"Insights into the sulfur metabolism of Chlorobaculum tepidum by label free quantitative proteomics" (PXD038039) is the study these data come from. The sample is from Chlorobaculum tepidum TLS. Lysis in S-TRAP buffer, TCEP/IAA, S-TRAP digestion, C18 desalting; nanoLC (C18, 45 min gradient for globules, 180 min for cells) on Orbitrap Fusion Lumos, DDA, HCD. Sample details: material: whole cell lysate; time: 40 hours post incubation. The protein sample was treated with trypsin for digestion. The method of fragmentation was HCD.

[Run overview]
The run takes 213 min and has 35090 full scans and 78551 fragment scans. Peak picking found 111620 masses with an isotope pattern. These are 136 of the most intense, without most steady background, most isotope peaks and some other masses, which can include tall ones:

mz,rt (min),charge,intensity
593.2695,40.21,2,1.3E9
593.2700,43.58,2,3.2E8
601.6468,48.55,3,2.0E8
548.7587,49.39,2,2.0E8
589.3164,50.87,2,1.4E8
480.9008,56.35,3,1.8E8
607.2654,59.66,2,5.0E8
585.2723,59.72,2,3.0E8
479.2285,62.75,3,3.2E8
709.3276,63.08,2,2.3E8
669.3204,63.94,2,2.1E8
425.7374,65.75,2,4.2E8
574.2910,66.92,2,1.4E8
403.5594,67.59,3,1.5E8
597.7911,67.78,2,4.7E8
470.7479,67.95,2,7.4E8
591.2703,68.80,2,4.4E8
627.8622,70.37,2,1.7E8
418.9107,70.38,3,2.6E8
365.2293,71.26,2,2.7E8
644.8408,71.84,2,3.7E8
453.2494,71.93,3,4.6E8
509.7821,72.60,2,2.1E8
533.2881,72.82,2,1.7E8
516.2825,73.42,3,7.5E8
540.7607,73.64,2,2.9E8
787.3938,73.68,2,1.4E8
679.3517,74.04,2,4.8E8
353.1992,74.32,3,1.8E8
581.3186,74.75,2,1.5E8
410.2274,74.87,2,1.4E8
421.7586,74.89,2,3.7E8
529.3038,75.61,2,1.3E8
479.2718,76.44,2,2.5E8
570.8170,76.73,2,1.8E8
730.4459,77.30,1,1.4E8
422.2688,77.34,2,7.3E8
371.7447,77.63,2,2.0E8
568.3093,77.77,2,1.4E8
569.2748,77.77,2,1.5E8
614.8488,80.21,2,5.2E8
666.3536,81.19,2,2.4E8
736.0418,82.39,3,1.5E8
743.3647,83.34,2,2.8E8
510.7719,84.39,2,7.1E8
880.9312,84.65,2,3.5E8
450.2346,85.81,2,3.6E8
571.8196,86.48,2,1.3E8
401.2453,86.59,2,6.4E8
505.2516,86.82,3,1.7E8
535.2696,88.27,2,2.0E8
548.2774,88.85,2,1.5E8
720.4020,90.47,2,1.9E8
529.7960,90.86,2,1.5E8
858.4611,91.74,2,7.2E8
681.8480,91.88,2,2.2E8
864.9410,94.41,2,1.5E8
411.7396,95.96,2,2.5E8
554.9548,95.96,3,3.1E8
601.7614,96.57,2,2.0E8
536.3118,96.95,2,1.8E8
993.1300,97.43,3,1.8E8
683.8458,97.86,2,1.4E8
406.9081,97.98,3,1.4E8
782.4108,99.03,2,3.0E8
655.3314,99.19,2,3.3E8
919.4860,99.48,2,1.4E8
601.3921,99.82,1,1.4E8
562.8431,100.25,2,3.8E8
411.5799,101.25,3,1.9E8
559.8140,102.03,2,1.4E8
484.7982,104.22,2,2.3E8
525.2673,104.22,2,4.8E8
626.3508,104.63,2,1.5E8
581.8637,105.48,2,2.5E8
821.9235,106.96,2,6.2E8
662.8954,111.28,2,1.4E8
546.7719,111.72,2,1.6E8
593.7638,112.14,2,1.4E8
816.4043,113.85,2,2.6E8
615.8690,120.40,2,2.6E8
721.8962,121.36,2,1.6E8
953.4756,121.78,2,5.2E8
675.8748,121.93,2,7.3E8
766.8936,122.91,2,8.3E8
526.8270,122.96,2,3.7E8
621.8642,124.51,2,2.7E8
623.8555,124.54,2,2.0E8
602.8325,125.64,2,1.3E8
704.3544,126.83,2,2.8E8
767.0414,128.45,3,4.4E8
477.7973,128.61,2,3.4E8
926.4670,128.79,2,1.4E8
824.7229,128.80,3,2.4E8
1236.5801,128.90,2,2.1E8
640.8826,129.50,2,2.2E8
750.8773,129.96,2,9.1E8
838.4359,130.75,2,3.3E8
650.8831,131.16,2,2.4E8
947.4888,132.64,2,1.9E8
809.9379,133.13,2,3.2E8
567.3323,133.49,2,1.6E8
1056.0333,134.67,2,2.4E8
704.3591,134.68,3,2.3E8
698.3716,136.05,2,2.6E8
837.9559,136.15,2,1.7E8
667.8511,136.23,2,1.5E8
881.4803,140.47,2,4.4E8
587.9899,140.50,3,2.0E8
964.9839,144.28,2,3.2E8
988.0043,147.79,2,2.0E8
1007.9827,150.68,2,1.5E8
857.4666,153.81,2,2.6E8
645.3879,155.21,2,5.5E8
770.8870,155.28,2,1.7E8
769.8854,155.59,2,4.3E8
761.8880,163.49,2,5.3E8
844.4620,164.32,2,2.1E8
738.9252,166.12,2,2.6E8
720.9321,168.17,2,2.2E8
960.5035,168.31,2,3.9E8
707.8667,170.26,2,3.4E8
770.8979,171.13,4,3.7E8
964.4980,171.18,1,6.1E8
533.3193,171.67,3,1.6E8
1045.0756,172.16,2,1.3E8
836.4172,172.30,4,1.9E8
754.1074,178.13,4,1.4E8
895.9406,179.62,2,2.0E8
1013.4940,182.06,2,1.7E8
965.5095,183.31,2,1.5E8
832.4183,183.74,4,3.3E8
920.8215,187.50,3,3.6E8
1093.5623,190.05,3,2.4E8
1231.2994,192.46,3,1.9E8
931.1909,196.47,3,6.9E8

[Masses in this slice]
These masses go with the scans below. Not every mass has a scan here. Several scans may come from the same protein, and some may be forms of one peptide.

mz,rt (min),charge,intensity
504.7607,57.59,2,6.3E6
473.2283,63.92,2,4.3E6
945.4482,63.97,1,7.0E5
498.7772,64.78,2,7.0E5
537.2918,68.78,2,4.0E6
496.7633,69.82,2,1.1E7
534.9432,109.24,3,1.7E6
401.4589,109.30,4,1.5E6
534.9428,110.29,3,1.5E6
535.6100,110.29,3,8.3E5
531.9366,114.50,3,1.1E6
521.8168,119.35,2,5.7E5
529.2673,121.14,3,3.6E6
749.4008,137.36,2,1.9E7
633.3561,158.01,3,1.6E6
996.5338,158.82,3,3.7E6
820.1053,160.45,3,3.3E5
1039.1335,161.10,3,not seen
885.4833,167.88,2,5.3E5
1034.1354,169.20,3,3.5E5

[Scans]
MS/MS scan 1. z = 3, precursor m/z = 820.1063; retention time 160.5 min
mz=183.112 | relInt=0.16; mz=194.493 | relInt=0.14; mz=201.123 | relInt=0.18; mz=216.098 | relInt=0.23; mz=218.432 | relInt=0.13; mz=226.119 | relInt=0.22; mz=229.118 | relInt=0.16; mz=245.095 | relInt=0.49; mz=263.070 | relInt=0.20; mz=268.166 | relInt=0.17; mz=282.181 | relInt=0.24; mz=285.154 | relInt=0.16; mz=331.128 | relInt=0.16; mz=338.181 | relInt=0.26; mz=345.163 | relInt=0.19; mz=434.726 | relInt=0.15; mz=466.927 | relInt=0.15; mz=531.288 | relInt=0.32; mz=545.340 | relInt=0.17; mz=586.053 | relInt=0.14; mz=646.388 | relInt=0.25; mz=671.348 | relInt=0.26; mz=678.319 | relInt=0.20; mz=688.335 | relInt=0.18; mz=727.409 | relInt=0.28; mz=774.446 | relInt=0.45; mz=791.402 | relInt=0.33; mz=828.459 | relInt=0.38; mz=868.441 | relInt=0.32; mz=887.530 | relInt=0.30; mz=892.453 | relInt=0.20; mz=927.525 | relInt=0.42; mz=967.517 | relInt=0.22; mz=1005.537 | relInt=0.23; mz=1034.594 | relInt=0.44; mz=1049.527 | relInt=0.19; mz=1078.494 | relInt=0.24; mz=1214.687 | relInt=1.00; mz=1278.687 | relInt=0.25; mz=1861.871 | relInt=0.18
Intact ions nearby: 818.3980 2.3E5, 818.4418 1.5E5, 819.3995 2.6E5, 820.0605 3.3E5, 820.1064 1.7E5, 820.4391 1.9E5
Fragment assignments: 545.340: y5, 646.388: y6, 774.446: y7, 887.530: y8, 1034.594: y9, 1278.687: y11, 282.181: b3, 868.441: b9, 967.517: b10, 1214.687: y11-CH4SO
Call: PAIVETGAEVNVPM[+15.9949]FIQTGSIIR
Confidence: strong
Alternatives: -

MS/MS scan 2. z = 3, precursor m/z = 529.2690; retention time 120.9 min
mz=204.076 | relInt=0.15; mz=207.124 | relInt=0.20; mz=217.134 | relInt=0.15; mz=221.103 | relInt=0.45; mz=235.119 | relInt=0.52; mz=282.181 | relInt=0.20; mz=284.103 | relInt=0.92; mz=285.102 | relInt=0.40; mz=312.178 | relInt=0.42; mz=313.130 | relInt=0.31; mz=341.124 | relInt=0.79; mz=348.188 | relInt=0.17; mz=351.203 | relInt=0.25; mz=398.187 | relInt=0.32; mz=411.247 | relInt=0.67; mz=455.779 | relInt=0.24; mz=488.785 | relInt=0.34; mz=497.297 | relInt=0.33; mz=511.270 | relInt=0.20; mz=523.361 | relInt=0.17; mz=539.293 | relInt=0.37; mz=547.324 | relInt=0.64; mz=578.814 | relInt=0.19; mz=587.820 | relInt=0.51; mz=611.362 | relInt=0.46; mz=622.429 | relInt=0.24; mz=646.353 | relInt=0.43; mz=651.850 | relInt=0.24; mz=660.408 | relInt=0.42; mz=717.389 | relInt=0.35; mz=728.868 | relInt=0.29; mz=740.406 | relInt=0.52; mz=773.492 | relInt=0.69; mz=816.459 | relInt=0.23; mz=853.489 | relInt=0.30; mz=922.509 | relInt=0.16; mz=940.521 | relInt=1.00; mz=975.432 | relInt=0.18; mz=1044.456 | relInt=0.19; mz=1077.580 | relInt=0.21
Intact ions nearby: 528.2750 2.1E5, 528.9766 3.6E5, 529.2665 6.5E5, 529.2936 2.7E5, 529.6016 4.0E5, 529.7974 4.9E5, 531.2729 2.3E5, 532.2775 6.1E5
Fragment assignments: 312.178: y2, 411.247: y3, 611.362: y5, 740.406: y6, 853.489: y7, 940.521: y8, 1077.580: y9, 539.293: y9²⁺, 587.820: y10²⁺, 651.850: y12²⁺, 284.103: b2, 341.124: b3, 975.432: b9, 922.509: y8-H2O, 578.814: y10-H2O²⁺, 1044.456: b10-H2O, 313.130: a3, 207.124: internal-PH-CO, 235.119: internal-PH
Call: WN[-17.0265]GAPHSIESLVHR
Confidence: moderate
Alternatives: -

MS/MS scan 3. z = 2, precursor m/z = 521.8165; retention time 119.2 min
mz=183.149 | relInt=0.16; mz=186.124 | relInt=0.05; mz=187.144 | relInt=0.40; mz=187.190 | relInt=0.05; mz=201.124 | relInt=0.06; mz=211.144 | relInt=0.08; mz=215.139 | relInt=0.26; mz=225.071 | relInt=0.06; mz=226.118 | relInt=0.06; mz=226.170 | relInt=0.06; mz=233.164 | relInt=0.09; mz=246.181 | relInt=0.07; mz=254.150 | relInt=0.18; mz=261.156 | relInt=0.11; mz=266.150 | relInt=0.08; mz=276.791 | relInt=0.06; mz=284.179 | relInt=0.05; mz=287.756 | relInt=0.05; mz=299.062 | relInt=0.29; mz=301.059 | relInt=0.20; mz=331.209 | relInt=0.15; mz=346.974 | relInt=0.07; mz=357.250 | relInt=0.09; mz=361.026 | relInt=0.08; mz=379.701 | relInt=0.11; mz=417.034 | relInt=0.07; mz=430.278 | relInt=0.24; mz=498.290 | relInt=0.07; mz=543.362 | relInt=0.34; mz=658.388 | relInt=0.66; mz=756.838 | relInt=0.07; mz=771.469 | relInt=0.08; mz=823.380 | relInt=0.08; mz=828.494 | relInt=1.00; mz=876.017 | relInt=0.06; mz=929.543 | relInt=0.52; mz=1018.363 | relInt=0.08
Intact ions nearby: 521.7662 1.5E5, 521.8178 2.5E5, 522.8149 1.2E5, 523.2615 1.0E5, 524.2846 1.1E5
Fragment assignments: 331.209: y3, 430.278: y4, 543.362: y5, 658.388: y6, 771.469: y7, 828.494: y8, 929.543: y9, 215.139: b2, 254.150: b3-H2O, 187.144: a2
Call: ITGIDLVVGR
Confidence: very strong
Alternatives: -

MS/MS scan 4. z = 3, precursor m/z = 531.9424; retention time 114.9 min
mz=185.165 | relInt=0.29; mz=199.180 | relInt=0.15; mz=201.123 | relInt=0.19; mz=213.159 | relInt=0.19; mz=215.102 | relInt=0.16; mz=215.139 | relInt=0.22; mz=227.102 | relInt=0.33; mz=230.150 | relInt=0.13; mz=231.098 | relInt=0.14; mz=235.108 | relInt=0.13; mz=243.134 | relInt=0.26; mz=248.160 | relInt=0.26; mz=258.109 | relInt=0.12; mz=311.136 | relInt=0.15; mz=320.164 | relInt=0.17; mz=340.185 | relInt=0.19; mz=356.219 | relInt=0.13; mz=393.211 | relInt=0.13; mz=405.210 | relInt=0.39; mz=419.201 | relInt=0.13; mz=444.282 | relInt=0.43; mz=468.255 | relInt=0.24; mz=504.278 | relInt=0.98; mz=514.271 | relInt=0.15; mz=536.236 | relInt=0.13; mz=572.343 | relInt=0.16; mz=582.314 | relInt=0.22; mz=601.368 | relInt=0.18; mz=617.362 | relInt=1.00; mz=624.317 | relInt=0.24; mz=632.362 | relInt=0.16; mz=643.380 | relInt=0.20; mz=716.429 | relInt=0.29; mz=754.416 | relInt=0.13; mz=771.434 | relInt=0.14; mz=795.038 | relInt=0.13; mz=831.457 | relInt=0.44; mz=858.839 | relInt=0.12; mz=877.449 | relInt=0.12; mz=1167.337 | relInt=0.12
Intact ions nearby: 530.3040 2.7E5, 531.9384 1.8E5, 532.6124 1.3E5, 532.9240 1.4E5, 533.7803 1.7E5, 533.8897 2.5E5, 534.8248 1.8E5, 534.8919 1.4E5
Fragment assignments: 405.210: y3, 504.278: y4, 617.362: y5, 716.429: y6, 831.457: y7, 235.108: b2, 536.236: b5
Call: FSATEQVDVIVTER
Confidence: very strong
Alternatives: -

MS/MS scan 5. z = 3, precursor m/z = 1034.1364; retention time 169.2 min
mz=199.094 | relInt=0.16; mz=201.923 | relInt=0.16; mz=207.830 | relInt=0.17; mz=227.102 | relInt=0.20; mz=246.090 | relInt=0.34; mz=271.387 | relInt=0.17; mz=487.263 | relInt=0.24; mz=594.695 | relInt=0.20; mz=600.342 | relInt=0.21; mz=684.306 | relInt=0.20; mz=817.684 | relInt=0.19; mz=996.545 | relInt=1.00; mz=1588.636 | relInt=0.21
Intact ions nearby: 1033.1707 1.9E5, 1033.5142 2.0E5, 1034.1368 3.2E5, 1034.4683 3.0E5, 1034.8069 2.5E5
Fragment assignments: 487.263: y5, 600.342: y6, 996.545: y10, 227.102: internal-PE
Call: DGEDYVMMDTETFDQINVPEVAIGPASR selected as M+1
Confidence: weak
Alternatives: -

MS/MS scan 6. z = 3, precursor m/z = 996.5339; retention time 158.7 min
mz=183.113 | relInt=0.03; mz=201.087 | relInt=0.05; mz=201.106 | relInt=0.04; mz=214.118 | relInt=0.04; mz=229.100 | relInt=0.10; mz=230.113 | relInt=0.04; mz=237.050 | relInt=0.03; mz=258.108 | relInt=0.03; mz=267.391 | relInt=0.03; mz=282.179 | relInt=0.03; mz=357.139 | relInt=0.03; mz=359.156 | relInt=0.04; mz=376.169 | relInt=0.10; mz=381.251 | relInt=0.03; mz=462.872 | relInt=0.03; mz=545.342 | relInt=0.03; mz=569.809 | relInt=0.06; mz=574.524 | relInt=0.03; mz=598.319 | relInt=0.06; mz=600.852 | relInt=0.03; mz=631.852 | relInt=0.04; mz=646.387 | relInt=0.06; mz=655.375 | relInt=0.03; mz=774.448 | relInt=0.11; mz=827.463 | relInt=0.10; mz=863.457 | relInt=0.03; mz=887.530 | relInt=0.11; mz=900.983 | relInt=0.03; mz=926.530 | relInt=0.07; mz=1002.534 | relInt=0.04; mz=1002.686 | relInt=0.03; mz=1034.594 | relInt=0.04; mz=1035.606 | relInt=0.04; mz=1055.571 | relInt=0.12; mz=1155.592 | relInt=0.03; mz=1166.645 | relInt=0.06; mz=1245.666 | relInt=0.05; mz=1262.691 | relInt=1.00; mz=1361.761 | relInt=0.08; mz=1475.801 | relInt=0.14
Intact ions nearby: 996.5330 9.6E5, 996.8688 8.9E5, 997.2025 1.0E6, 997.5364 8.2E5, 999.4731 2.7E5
Compared with scan 1, this peptide measures about 529.28 Da heavier. Shared peaks include scan 1's y5, y6, y7, y8 and y9.
Fragment assignments: 545.342: y5, 646.387: y6, 774.448: y7, 887.530: y8, 1034.594: y9, 1262.691: y11, 631.852: y11²⁺, 1361.761: y12, 1475.801: y13, 827.463: b9, 926.530: b10, 1055.571: b11, 863.457: b18²⁺, 1245.666: y11-NH3, 569.809: b12-H2O²⁺, 598.319: b13-H2O²⁺, 201.087: internal-AE, 201.106: internal-PM-CO, 214.118: internal-VN, 229.100: internal-PM, 230.113: internal-QT, 258.108: internal-GAE, 282.179: internal-PAI, 359.156: internal-ETGA, 376.169: internal-PMF, 381.251: internal-PAIV, 1035.606: y9 iso1
Call: ATSGTKPAIVETGAEVNVPMFIQTGSIIR
Confidence: strong
Alternatives: -

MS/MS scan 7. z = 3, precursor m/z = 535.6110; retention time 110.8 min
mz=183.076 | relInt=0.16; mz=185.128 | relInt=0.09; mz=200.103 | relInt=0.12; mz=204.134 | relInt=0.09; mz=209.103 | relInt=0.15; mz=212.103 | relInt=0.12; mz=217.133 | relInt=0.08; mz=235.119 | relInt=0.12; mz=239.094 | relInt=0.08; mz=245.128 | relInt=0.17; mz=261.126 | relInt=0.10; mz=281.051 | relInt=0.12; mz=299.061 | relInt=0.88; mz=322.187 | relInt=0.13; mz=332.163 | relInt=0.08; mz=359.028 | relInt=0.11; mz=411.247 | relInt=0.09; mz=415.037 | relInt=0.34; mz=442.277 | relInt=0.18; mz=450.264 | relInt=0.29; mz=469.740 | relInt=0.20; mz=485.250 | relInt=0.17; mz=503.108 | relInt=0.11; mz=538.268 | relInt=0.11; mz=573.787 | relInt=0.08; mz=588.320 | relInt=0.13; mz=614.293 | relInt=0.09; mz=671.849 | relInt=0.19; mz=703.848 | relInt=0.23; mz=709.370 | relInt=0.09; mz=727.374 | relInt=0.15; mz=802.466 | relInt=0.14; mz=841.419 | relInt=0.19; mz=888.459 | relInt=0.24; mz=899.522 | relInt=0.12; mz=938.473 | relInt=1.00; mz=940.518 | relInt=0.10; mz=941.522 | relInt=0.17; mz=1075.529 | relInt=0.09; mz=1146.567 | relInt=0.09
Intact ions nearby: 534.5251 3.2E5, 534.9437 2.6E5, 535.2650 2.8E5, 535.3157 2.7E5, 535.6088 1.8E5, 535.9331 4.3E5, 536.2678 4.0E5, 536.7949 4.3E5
Fragment assignments: 411.247: y3, 940.518: y8, 941.522: y8 iso1
Call: WNGAPHSIESLVHR selected as M+2
Confidence: very weak
Alternatives: -

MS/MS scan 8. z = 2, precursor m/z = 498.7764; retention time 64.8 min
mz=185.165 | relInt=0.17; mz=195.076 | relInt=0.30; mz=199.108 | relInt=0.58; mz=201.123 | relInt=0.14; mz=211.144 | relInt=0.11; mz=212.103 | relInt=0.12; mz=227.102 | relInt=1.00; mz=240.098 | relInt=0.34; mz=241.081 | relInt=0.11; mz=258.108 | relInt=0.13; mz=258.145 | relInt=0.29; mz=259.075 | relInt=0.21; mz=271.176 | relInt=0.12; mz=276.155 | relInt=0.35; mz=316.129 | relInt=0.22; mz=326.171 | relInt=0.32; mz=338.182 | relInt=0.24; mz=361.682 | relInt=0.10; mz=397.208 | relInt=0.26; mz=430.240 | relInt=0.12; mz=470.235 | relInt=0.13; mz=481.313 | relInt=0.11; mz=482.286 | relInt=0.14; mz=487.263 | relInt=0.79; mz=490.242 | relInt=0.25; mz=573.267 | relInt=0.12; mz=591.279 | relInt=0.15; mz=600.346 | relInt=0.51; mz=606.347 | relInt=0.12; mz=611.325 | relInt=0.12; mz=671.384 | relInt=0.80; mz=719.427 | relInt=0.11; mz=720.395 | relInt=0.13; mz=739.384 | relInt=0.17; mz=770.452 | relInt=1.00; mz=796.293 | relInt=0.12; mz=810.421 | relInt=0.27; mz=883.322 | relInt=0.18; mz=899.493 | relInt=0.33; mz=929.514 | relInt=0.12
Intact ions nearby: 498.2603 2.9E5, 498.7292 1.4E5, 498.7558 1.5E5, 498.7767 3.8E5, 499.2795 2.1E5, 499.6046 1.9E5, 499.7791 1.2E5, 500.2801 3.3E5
Fragment assignments: 430.240: y4, 487.263: y5, 600.346: y6, 671.384: y7, 770.452: y8, 899.493: y9, 227.102: b2, 326.171: b3, 397.208: b4, 470.235: y5-NH3, 199.108: a2
Call: PEVAIGPASR
Confidence: very strong
Alternatives: -

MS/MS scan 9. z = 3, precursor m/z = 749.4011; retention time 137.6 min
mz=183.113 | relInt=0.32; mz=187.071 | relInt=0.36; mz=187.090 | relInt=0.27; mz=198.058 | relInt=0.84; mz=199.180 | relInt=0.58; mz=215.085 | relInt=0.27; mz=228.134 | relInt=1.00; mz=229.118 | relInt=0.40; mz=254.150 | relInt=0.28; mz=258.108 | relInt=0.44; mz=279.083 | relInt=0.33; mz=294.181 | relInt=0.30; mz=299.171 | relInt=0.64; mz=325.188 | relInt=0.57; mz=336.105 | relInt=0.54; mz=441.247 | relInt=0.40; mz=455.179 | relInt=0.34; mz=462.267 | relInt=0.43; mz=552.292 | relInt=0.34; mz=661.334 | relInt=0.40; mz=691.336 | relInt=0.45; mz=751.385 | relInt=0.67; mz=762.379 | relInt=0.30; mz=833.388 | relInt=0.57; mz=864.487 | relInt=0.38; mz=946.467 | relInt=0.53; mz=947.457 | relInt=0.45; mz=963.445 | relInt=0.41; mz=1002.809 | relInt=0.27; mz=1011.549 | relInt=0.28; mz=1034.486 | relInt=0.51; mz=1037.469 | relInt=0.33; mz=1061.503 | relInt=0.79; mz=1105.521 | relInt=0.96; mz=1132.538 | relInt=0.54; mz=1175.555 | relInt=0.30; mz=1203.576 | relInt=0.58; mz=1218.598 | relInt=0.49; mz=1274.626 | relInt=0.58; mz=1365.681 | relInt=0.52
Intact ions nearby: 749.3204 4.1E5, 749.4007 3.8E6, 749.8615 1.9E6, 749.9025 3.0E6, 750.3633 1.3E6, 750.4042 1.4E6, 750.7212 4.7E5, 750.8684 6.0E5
Fragment assignments: no ion series assigned
Call: no confident match

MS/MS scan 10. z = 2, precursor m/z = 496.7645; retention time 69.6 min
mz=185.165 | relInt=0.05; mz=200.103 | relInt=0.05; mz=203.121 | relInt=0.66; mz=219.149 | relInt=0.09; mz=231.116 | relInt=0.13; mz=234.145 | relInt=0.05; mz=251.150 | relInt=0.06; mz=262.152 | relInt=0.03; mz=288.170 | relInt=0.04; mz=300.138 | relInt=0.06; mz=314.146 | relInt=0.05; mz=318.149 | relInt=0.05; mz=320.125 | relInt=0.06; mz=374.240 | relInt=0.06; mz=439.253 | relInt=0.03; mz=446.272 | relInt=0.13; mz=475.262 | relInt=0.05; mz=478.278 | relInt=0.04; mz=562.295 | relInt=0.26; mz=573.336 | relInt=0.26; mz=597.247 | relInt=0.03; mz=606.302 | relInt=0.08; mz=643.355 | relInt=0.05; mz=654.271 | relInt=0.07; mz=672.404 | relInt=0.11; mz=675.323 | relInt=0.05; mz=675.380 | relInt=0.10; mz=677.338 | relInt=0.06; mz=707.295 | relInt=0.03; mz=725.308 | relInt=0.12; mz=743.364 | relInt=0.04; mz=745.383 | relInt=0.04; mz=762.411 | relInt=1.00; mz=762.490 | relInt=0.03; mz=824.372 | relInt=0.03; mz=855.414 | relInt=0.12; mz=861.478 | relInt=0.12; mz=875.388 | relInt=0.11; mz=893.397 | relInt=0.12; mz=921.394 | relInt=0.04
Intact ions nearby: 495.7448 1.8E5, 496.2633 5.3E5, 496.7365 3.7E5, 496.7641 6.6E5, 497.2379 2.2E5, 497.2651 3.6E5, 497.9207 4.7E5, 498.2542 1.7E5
Fragment assignments: 262.152: y2, 475.262: y4, 562.295: y5, 675.380: y6, 762.411: y7, 861.478: y8, 231.116: b2, 318.149: b3, 745.383: y7-NH3, 300.138: b3-H2O, 203.121: a2
Call: MVSISNVSR
Confidence: very strong
Alternatives: -
Probably mixed in: GDFVAQNIK, 2+, precursor 496.26. Ions: 320.125: b3, 374.240: y3, 573.336: y5, 672.404: y6

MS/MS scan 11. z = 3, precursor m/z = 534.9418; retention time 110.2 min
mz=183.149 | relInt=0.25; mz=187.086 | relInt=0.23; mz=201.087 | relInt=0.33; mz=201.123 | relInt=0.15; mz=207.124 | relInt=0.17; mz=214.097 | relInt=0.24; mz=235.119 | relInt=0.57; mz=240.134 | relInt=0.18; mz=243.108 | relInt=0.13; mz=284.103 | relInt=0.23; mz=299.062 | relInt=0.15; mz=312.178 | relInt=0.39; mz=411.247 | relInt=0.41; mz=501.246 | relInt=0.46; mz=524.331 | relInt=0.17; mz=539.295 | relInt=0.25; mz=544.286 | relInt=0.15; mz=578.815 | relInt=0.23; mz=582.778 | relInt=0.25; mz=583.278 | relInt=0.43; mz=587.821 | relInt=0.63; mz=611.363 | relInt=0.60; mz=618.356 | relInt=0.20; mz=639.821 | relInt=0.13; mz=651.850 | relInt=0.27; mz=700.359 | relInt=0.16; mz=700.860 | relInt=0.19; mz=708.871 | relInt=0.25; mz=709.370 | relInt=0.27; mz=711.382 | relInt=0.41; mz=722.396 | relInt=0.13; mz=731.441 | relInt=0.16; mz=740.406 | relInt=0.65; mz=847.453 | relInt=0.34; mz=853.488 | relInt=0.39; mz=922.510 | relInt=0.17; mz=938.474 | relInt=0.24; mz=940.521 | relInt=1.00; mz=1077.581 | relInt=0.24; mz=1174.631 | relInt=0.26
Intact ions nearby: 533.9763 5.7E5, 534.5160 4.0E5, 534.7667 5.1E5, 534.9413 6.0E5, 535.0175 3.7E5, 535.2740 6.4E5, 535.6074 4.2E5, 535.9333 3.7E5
Fragment assignments: 312.178: y2, 411.247: y3, 524.331: y4, 611.363: y5, 740.406: y6, 853.488: y7, 940.521: y8, 1077.581: y9, 539.295: y9²⁺, 1174.631: y10, 587.821: y10²⁺, 651.850: y12²⁺, 708.871: y13²⁺, 722.396: y6-H2O, 922.510: y8-H2O, 578.815: y10-H2O²⁺, 700.359: y13-NH3²⁺, 284.103: b2-NH3, 201.123: internal-SI, 207.124: internal-PH-CO, 235.119: internal-PH, 243.108: internal-NGA, 700.860: y13-NH3²⁺ iso1, 709.370: y13²⁺ iso1
Call: WNGAPHSIESLVHR
Confidence: very strong
Alternatives: -

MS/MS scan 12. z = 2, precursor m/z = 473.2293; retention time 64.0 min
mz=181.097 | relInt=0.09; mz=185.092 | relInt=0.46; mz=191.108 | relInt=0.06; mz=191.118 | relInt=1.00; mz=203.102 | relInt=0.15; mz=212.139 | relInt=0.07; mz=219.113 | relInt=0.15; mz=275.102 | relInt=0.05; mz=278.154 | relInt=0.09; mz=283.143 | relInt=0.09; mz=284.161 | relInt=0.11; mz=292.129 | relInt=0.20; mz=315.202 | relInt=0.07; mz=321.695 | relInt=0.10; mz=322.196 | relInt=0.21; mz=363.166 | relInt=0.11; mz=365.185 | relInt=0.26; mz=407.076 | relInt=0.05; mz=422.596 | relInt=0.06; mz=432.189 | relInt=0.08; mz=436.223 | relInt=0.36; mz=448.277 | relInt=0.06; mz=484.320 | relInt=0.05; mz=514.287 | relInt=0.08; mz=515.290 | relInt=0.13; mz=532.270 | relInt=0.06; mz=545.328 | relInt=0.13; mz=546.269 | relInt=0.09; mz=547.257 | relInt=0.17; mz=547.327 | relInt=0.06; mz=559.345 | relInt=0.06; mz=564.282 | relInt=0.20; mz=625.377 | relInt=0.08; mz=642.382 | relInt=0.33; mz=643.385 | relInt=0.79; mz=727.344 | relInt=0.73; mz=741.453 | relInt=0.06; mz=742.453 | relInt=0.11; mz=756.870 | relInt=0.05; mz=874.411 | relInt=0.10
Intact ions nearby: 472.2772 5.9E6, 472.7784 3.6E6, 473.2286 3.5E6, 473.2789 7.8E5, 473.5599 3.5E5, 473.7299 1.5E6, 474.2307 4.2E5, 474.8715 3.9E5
Fragment assignments: 278.154: y2, 365.185: y3, 436.223: y4, 564.282: y5, 727.344: y6, 874.411: y7, 219.113: b2, 546.269: y5-H2O, 547.257: y5-NH3, 191.118: a2, 292.129: internal-YQ, 363.166: internal-YQA
Call: AFYQASMK
Confidence: very strong
Alternatives: -
Probably mixed in: TTVPPSLTK, 2+, precursor 472.28. Ions: 203.102: b2, 448.277: y4, 545.328: y5, 642.382: y6, 741.453: y7

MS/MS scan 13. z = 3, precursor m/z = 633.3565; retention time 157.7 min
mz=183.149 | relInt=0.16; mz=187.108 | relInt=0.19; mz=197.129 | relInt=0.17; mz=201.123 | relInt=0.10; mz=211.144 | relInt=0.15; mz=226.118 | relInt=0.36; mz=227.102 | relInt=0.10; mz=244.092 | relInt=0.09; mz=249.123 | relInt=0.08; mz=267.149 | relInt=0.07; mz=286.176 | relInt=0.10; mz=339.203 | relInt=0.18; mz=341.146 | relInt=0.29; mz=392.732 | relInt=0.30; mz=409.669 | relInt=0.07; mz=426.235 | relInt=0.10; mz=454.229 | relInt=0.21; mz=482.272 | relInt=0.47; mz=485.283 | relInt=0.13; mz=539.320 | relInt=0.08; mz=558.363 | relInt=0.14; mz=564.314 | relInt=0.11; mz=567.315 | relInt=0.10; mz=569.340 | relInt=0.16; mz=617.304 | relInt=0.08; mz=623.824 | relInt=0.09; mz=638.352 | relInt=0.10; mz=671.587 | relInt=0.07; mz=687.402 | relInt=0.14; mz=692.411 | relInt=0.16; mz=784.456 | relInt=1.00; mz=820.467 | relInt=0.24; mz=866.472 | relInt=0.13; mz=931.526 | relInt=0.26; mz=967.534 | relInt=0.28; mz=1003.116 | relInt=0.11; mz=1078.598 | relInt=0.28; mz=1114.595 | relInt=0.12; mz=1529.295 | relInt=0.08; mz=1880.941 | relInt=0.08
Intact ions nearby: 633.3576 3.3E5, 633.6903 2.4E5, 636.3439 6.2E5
Fragment assignments: 558.363: y5, 687.402: y6, 784.456: y7, 392.732: y7²⁺, 931.526: y8, 1078.598: y9, 482.272: b4, 692.411: b6, 820.467: b7, 967.534: b8, 1114.595: b9, 201.123: y2-NH3, 183.149: internal-PL-CO, 211.144: internal-PL, 226.118: internal-QP, 227.102: internal-PE, 244.092: internal-EN, 339.203: internal-QPL, 341.146: internal-PEN, 454.229: internal-PENL, 564.314: internal-PQPLQ, 567.315: internal-PENLL, 638.352: internal-PENLLA
Call: KQPQPLQFFPENLLAK
Confidence: strong
Alternatives: -

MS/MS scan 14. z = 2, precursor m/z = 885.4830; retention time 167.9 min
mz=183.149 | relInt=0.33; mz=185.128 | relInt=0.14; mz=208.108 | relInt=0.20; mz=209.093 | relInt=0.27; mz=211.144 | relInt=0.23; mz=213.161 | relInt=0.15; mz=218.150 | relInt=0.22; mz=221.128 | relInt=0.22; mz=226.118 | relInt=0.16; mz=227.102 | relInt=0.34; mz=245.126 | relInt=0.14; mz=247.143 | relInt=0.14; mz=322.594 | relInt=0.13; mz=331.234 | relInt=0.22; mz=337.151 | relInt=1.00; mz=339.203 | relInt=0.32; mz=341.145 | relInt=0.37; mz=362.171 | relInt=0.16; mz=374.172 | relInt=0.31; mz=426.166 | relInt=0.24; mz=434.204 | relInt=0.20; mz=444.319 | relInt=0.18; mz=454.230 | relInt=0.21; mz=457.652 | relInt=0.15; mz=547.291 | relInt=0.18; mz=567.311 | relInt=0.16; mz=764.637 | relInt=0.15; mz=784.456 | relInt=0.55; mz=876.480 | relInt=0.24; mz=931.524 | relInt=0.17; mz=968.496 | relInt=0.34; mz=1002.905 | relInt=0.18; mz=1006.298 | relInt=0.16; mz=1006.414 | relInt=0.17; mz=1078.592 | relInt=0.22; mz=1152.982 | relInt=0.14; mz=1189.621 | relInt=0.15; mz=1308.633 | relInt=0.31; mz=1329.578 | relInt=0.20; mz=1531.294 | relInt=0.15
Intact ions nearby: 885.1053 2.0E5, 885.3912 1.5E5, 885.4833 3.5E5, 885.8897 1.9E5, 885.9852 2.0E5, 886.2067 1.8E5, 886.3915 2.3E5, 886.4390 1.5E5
Compared with scan 13, this peptide measures about 128.10 Da lighter. Shared peaks include that scan's y7, y8 and y9.
Fragment assignments: 218.150: y2, 331.234: y3, 444.319: y4, 784.456: y7, 931.524: y8, 1078.592: y9, 226.118: b2, 1189.621: y10-NH3, 208.108: b2-H2O, 209.093: b2-NH3, 337.151: b3-NH3, 434.204: b4-NH3, 547.291: b5-NH3, 968.496: b8-H2O, 1308.633: b11-H2O, 876.480: precursor-H2O²⁺, 183.149: internal-PL-CO, 185.128: internal-LA, 211.144: internal-PL, 227.102: internal-PE, 245.126: internal-FP, 339.203: internal-QPL, 341.145: internal-PEN, 374.172: internal-FPE, 454.230: internal-PENL, 567.311: internal-PENLL
Call: QPQPLQFFPENLLAK
Confidence: very strong
Alternatives: -

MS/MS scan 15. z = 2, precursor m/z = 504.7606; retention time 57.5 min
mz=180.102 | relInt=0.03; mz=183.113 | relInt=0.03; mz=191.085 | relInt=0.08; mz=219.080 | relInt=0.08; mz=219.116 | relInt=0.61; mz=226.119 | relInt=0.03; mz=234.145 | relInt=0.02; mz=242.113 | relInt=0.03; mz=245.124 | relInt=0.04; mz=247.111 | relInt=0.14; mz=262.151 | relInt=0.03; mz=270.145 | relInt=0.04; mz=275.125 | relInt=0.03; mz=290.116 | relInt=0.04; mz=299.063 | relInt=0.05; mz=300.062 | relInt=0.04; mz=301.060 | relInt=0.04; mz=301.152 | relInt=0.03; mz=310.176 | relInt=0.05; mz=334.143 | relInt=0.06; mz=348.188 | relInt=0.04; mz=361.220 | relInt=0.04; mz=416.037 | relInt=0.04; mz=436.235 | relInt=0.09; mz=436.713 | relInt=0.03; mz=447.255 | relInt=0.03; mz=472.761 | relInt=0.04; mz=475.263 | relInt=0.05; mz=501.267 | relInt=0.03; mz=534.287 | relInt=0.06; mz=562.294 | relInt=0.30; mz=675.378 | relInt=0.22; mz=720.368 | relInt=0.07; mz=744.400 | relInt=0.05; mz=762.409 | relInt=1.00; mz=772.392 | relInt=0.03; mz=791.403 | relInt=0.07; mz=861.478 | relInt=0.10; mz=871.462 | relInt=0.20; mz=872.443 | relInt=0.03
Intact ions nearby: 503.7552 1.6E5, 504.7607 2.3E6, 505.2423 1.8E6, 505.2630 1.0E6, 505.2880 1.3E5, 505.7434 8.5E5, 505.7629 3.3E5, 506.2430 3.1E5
Against scan 10, the neutral mass is about 15.99 Da heavier. Shared peaks include that scan's y2, y4, y5, y6, y7 and y8. Moved by the same mass: that scan's b2 to 247.111, b3 to 334.143.
Fragment assignments: 262.151: y2, 361.220: y3, 475.263: y4, 562.294: y5, 675.378: y6, 762.409: y7, 861.478: y8, 247.111: b2, 334.143: b3, 245.124: y2-NH3, 744.400: y7-H2O, 183.113: b2-CH4SO, 270.145: b3-CH4SO, 219.116: a2, 472.761: precursor-CH4SO²⁺, 301.152: internal-SNV
Call: M[+15.9949]VSISNVSR
Confidence: very strong
Alternatives: -
Probably mixed in: M[+15.9949]AAWSVNSK, 2+, precursor 505.24. Ions: 219.080: b2, 234.145: y2, 290.116: b3, 348.188: y3, 447.255: y4, 534.287: y5, 720.368: y6, 791.403: y7

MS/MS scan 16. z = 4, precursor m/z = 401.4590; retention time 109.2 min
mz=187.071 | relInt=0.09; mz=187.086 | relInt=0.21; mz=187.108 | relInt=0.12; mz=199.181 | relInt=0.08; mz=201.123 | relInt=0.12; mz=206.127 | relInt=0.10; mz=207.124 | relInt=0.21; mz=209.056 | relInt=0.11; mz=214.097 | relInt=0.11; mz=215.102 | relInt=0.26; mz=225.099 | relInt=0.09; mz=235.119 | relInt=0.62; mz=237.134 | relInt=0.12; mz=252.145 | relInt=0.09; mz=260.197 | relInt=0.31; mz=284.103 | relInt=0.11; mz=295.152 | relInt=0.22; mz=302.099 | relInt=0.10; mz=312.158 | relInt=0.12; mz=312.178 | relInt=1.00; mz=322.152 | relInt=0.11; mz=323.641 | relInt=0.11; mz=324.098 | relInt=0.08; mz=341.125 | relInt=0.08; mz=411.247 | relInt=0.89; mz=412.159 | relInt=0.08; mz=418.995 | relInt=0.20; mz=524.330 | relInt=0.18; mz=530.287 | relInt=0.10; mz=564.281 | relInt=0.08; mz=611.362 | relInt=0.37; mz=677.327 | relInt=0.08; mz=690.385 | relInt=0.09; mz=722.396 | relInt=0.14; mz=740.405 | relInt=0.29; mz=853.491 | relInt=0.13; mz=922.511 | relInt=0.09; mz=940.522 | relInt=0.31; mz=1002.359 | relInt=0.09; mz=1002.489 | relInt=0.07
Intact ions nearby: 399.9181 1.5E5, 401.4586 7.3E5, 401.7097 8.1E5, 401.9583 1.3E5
Same neutral mass as scan 11, at another charge. Shared peaks include scan 11's y2, y3, y4, y5, y6, y7 and y8.
Fragment assignments: 312.178: y2, 411.247: y3, 206.127: y3²⁺, 524.330: y4, 611.362: y5, 740.405: y6, 853.491: y7, 940.522: y8, 295.152: y2-NH3, 722.396: y6-H2O, 922.511: y8-H2O, 530.287: y9-H2O²⁺, 284.103: b2-NH3, 341.125: b3-NH3, 412.159: b4-NH3, 323.641: b6-NH3²⁺, 201.123: internal-SI, 207.124: internal-PH-CO, 225.099: internal-HS, 235.119: internal-PH, 237.134: internal-VH, 322.152: internal-PHS, 564.281: internal-PHSIE
Call: WNGAPHSIESLVHR
Confidence: very strong
Alternatives: -

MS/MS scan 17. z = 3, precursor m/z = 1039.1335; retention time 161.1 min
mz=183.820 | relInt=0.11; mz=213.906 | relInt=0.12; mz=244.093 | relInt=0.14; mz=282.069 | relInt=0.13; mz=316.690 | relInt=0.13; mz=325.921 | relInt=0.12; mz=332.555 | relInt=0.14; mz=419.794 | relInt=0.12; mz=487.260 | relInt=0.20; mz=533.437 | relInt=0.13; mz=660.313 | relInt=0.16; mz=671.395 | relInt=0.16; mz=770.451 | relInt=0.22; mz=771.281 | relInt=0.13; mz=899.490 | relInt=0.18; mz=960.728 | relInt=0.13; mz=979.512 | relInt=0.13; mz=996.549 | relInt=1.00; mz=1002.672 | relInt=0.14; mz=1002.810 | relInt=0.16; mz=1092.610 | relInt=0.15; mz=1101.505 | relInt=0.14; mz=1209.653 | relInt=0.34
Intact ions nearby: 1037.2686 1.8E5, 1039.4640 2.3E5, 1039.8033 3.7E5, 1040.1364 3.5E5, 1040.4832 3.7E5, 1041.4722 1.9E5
Fragment assignments: 487.260: y5, 770.451: y8, 899.490: y9, 996.549: y10, 1209.653: y12, 979.512: y10-NH3, 244.093: internal-DQ
Call: DGEDYVM[+15.9949]MDTETFDQINVPEVAIGPASR
Confidence: very weak
Alternatives: DGEDYVMM[+15.9949]DTETFDQINVPEVAIGPASR (very weak)

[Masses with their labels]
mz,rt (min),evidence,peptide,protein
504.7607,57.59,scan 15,M[+15.9949]VSISNVSR,efp
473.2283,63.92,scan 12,AFYQASMK,efp
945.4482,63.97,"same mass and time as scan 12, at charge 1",AFYQASMK,efp
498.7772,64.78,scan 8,PEVAIGPASR,efp
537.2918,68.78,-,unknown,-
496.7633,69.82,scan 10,MVSISNVSR,efp
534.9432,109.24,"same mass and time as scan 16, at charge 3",WNGAPHSIESLVHR,efp
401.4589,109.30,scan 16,WNGAPHSIESLVHR,efp
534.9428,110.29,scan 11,WNGAPHSIESLVHR,efp
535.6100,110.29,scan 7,WNGAPHSIESLVHR selected as M+2 (only a guess),"efp, if the peptide is right"
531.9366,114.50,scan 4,FSATEQVDVIVTER,efp
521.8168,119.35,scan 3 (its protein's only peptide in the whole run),ITGIDLVVGR,hypA (rests on one peptide)
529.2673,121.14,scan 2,WN[-17.0265]GAPHSIESLVHR (uncertain),"efp, if the peptide is right"
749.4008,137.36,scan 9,unknown,-
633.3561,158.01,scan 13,KQPQPLQFFPENLLAK,Rubrerythrin diiron-binding domain-containing protein (Q8KC32)
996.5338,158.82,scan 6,ATSGTKPAIVETGAEVNVPMFIQTGSIIR,efp
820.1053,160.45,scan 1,PAIVETGAEVNVPM[+15.9949]FIQTGSIIR,efp
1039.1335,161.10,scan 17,DGEDYVM[+15.9949]MDTETFDQINVPEVAIGPASR (only a guess),"efp, if the peptide is right"
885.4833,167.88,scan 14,QPQPLQFFPENLLAK,Rubrerythrin diiron-binding domain-containing protein (Q8KC32)
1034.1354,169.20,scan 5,DGEDYVMMDTETFDQINVPEVAIGPASR selected as M+1 (uncertain),"efp, if the peptide is right"

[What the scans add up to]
- Scans 1, 4, 6, 8, 10, 11, 12, 15 and 16: 7 peptides of Elongation factor P (efp, Q8KG11). These scans cover residues 1-9, 15-28, 35-42, 54-67, 94-103 and 146-174 of its 188 residues. Scans 2, 5, 7 and 17 may belong here too.
- Scans 13 and 14: 2 peptides of Rubrerythrin diiron-binding domain-containing protein (CT1594, Q8KC32). These scans cover residues 91-106 of its 196 residues.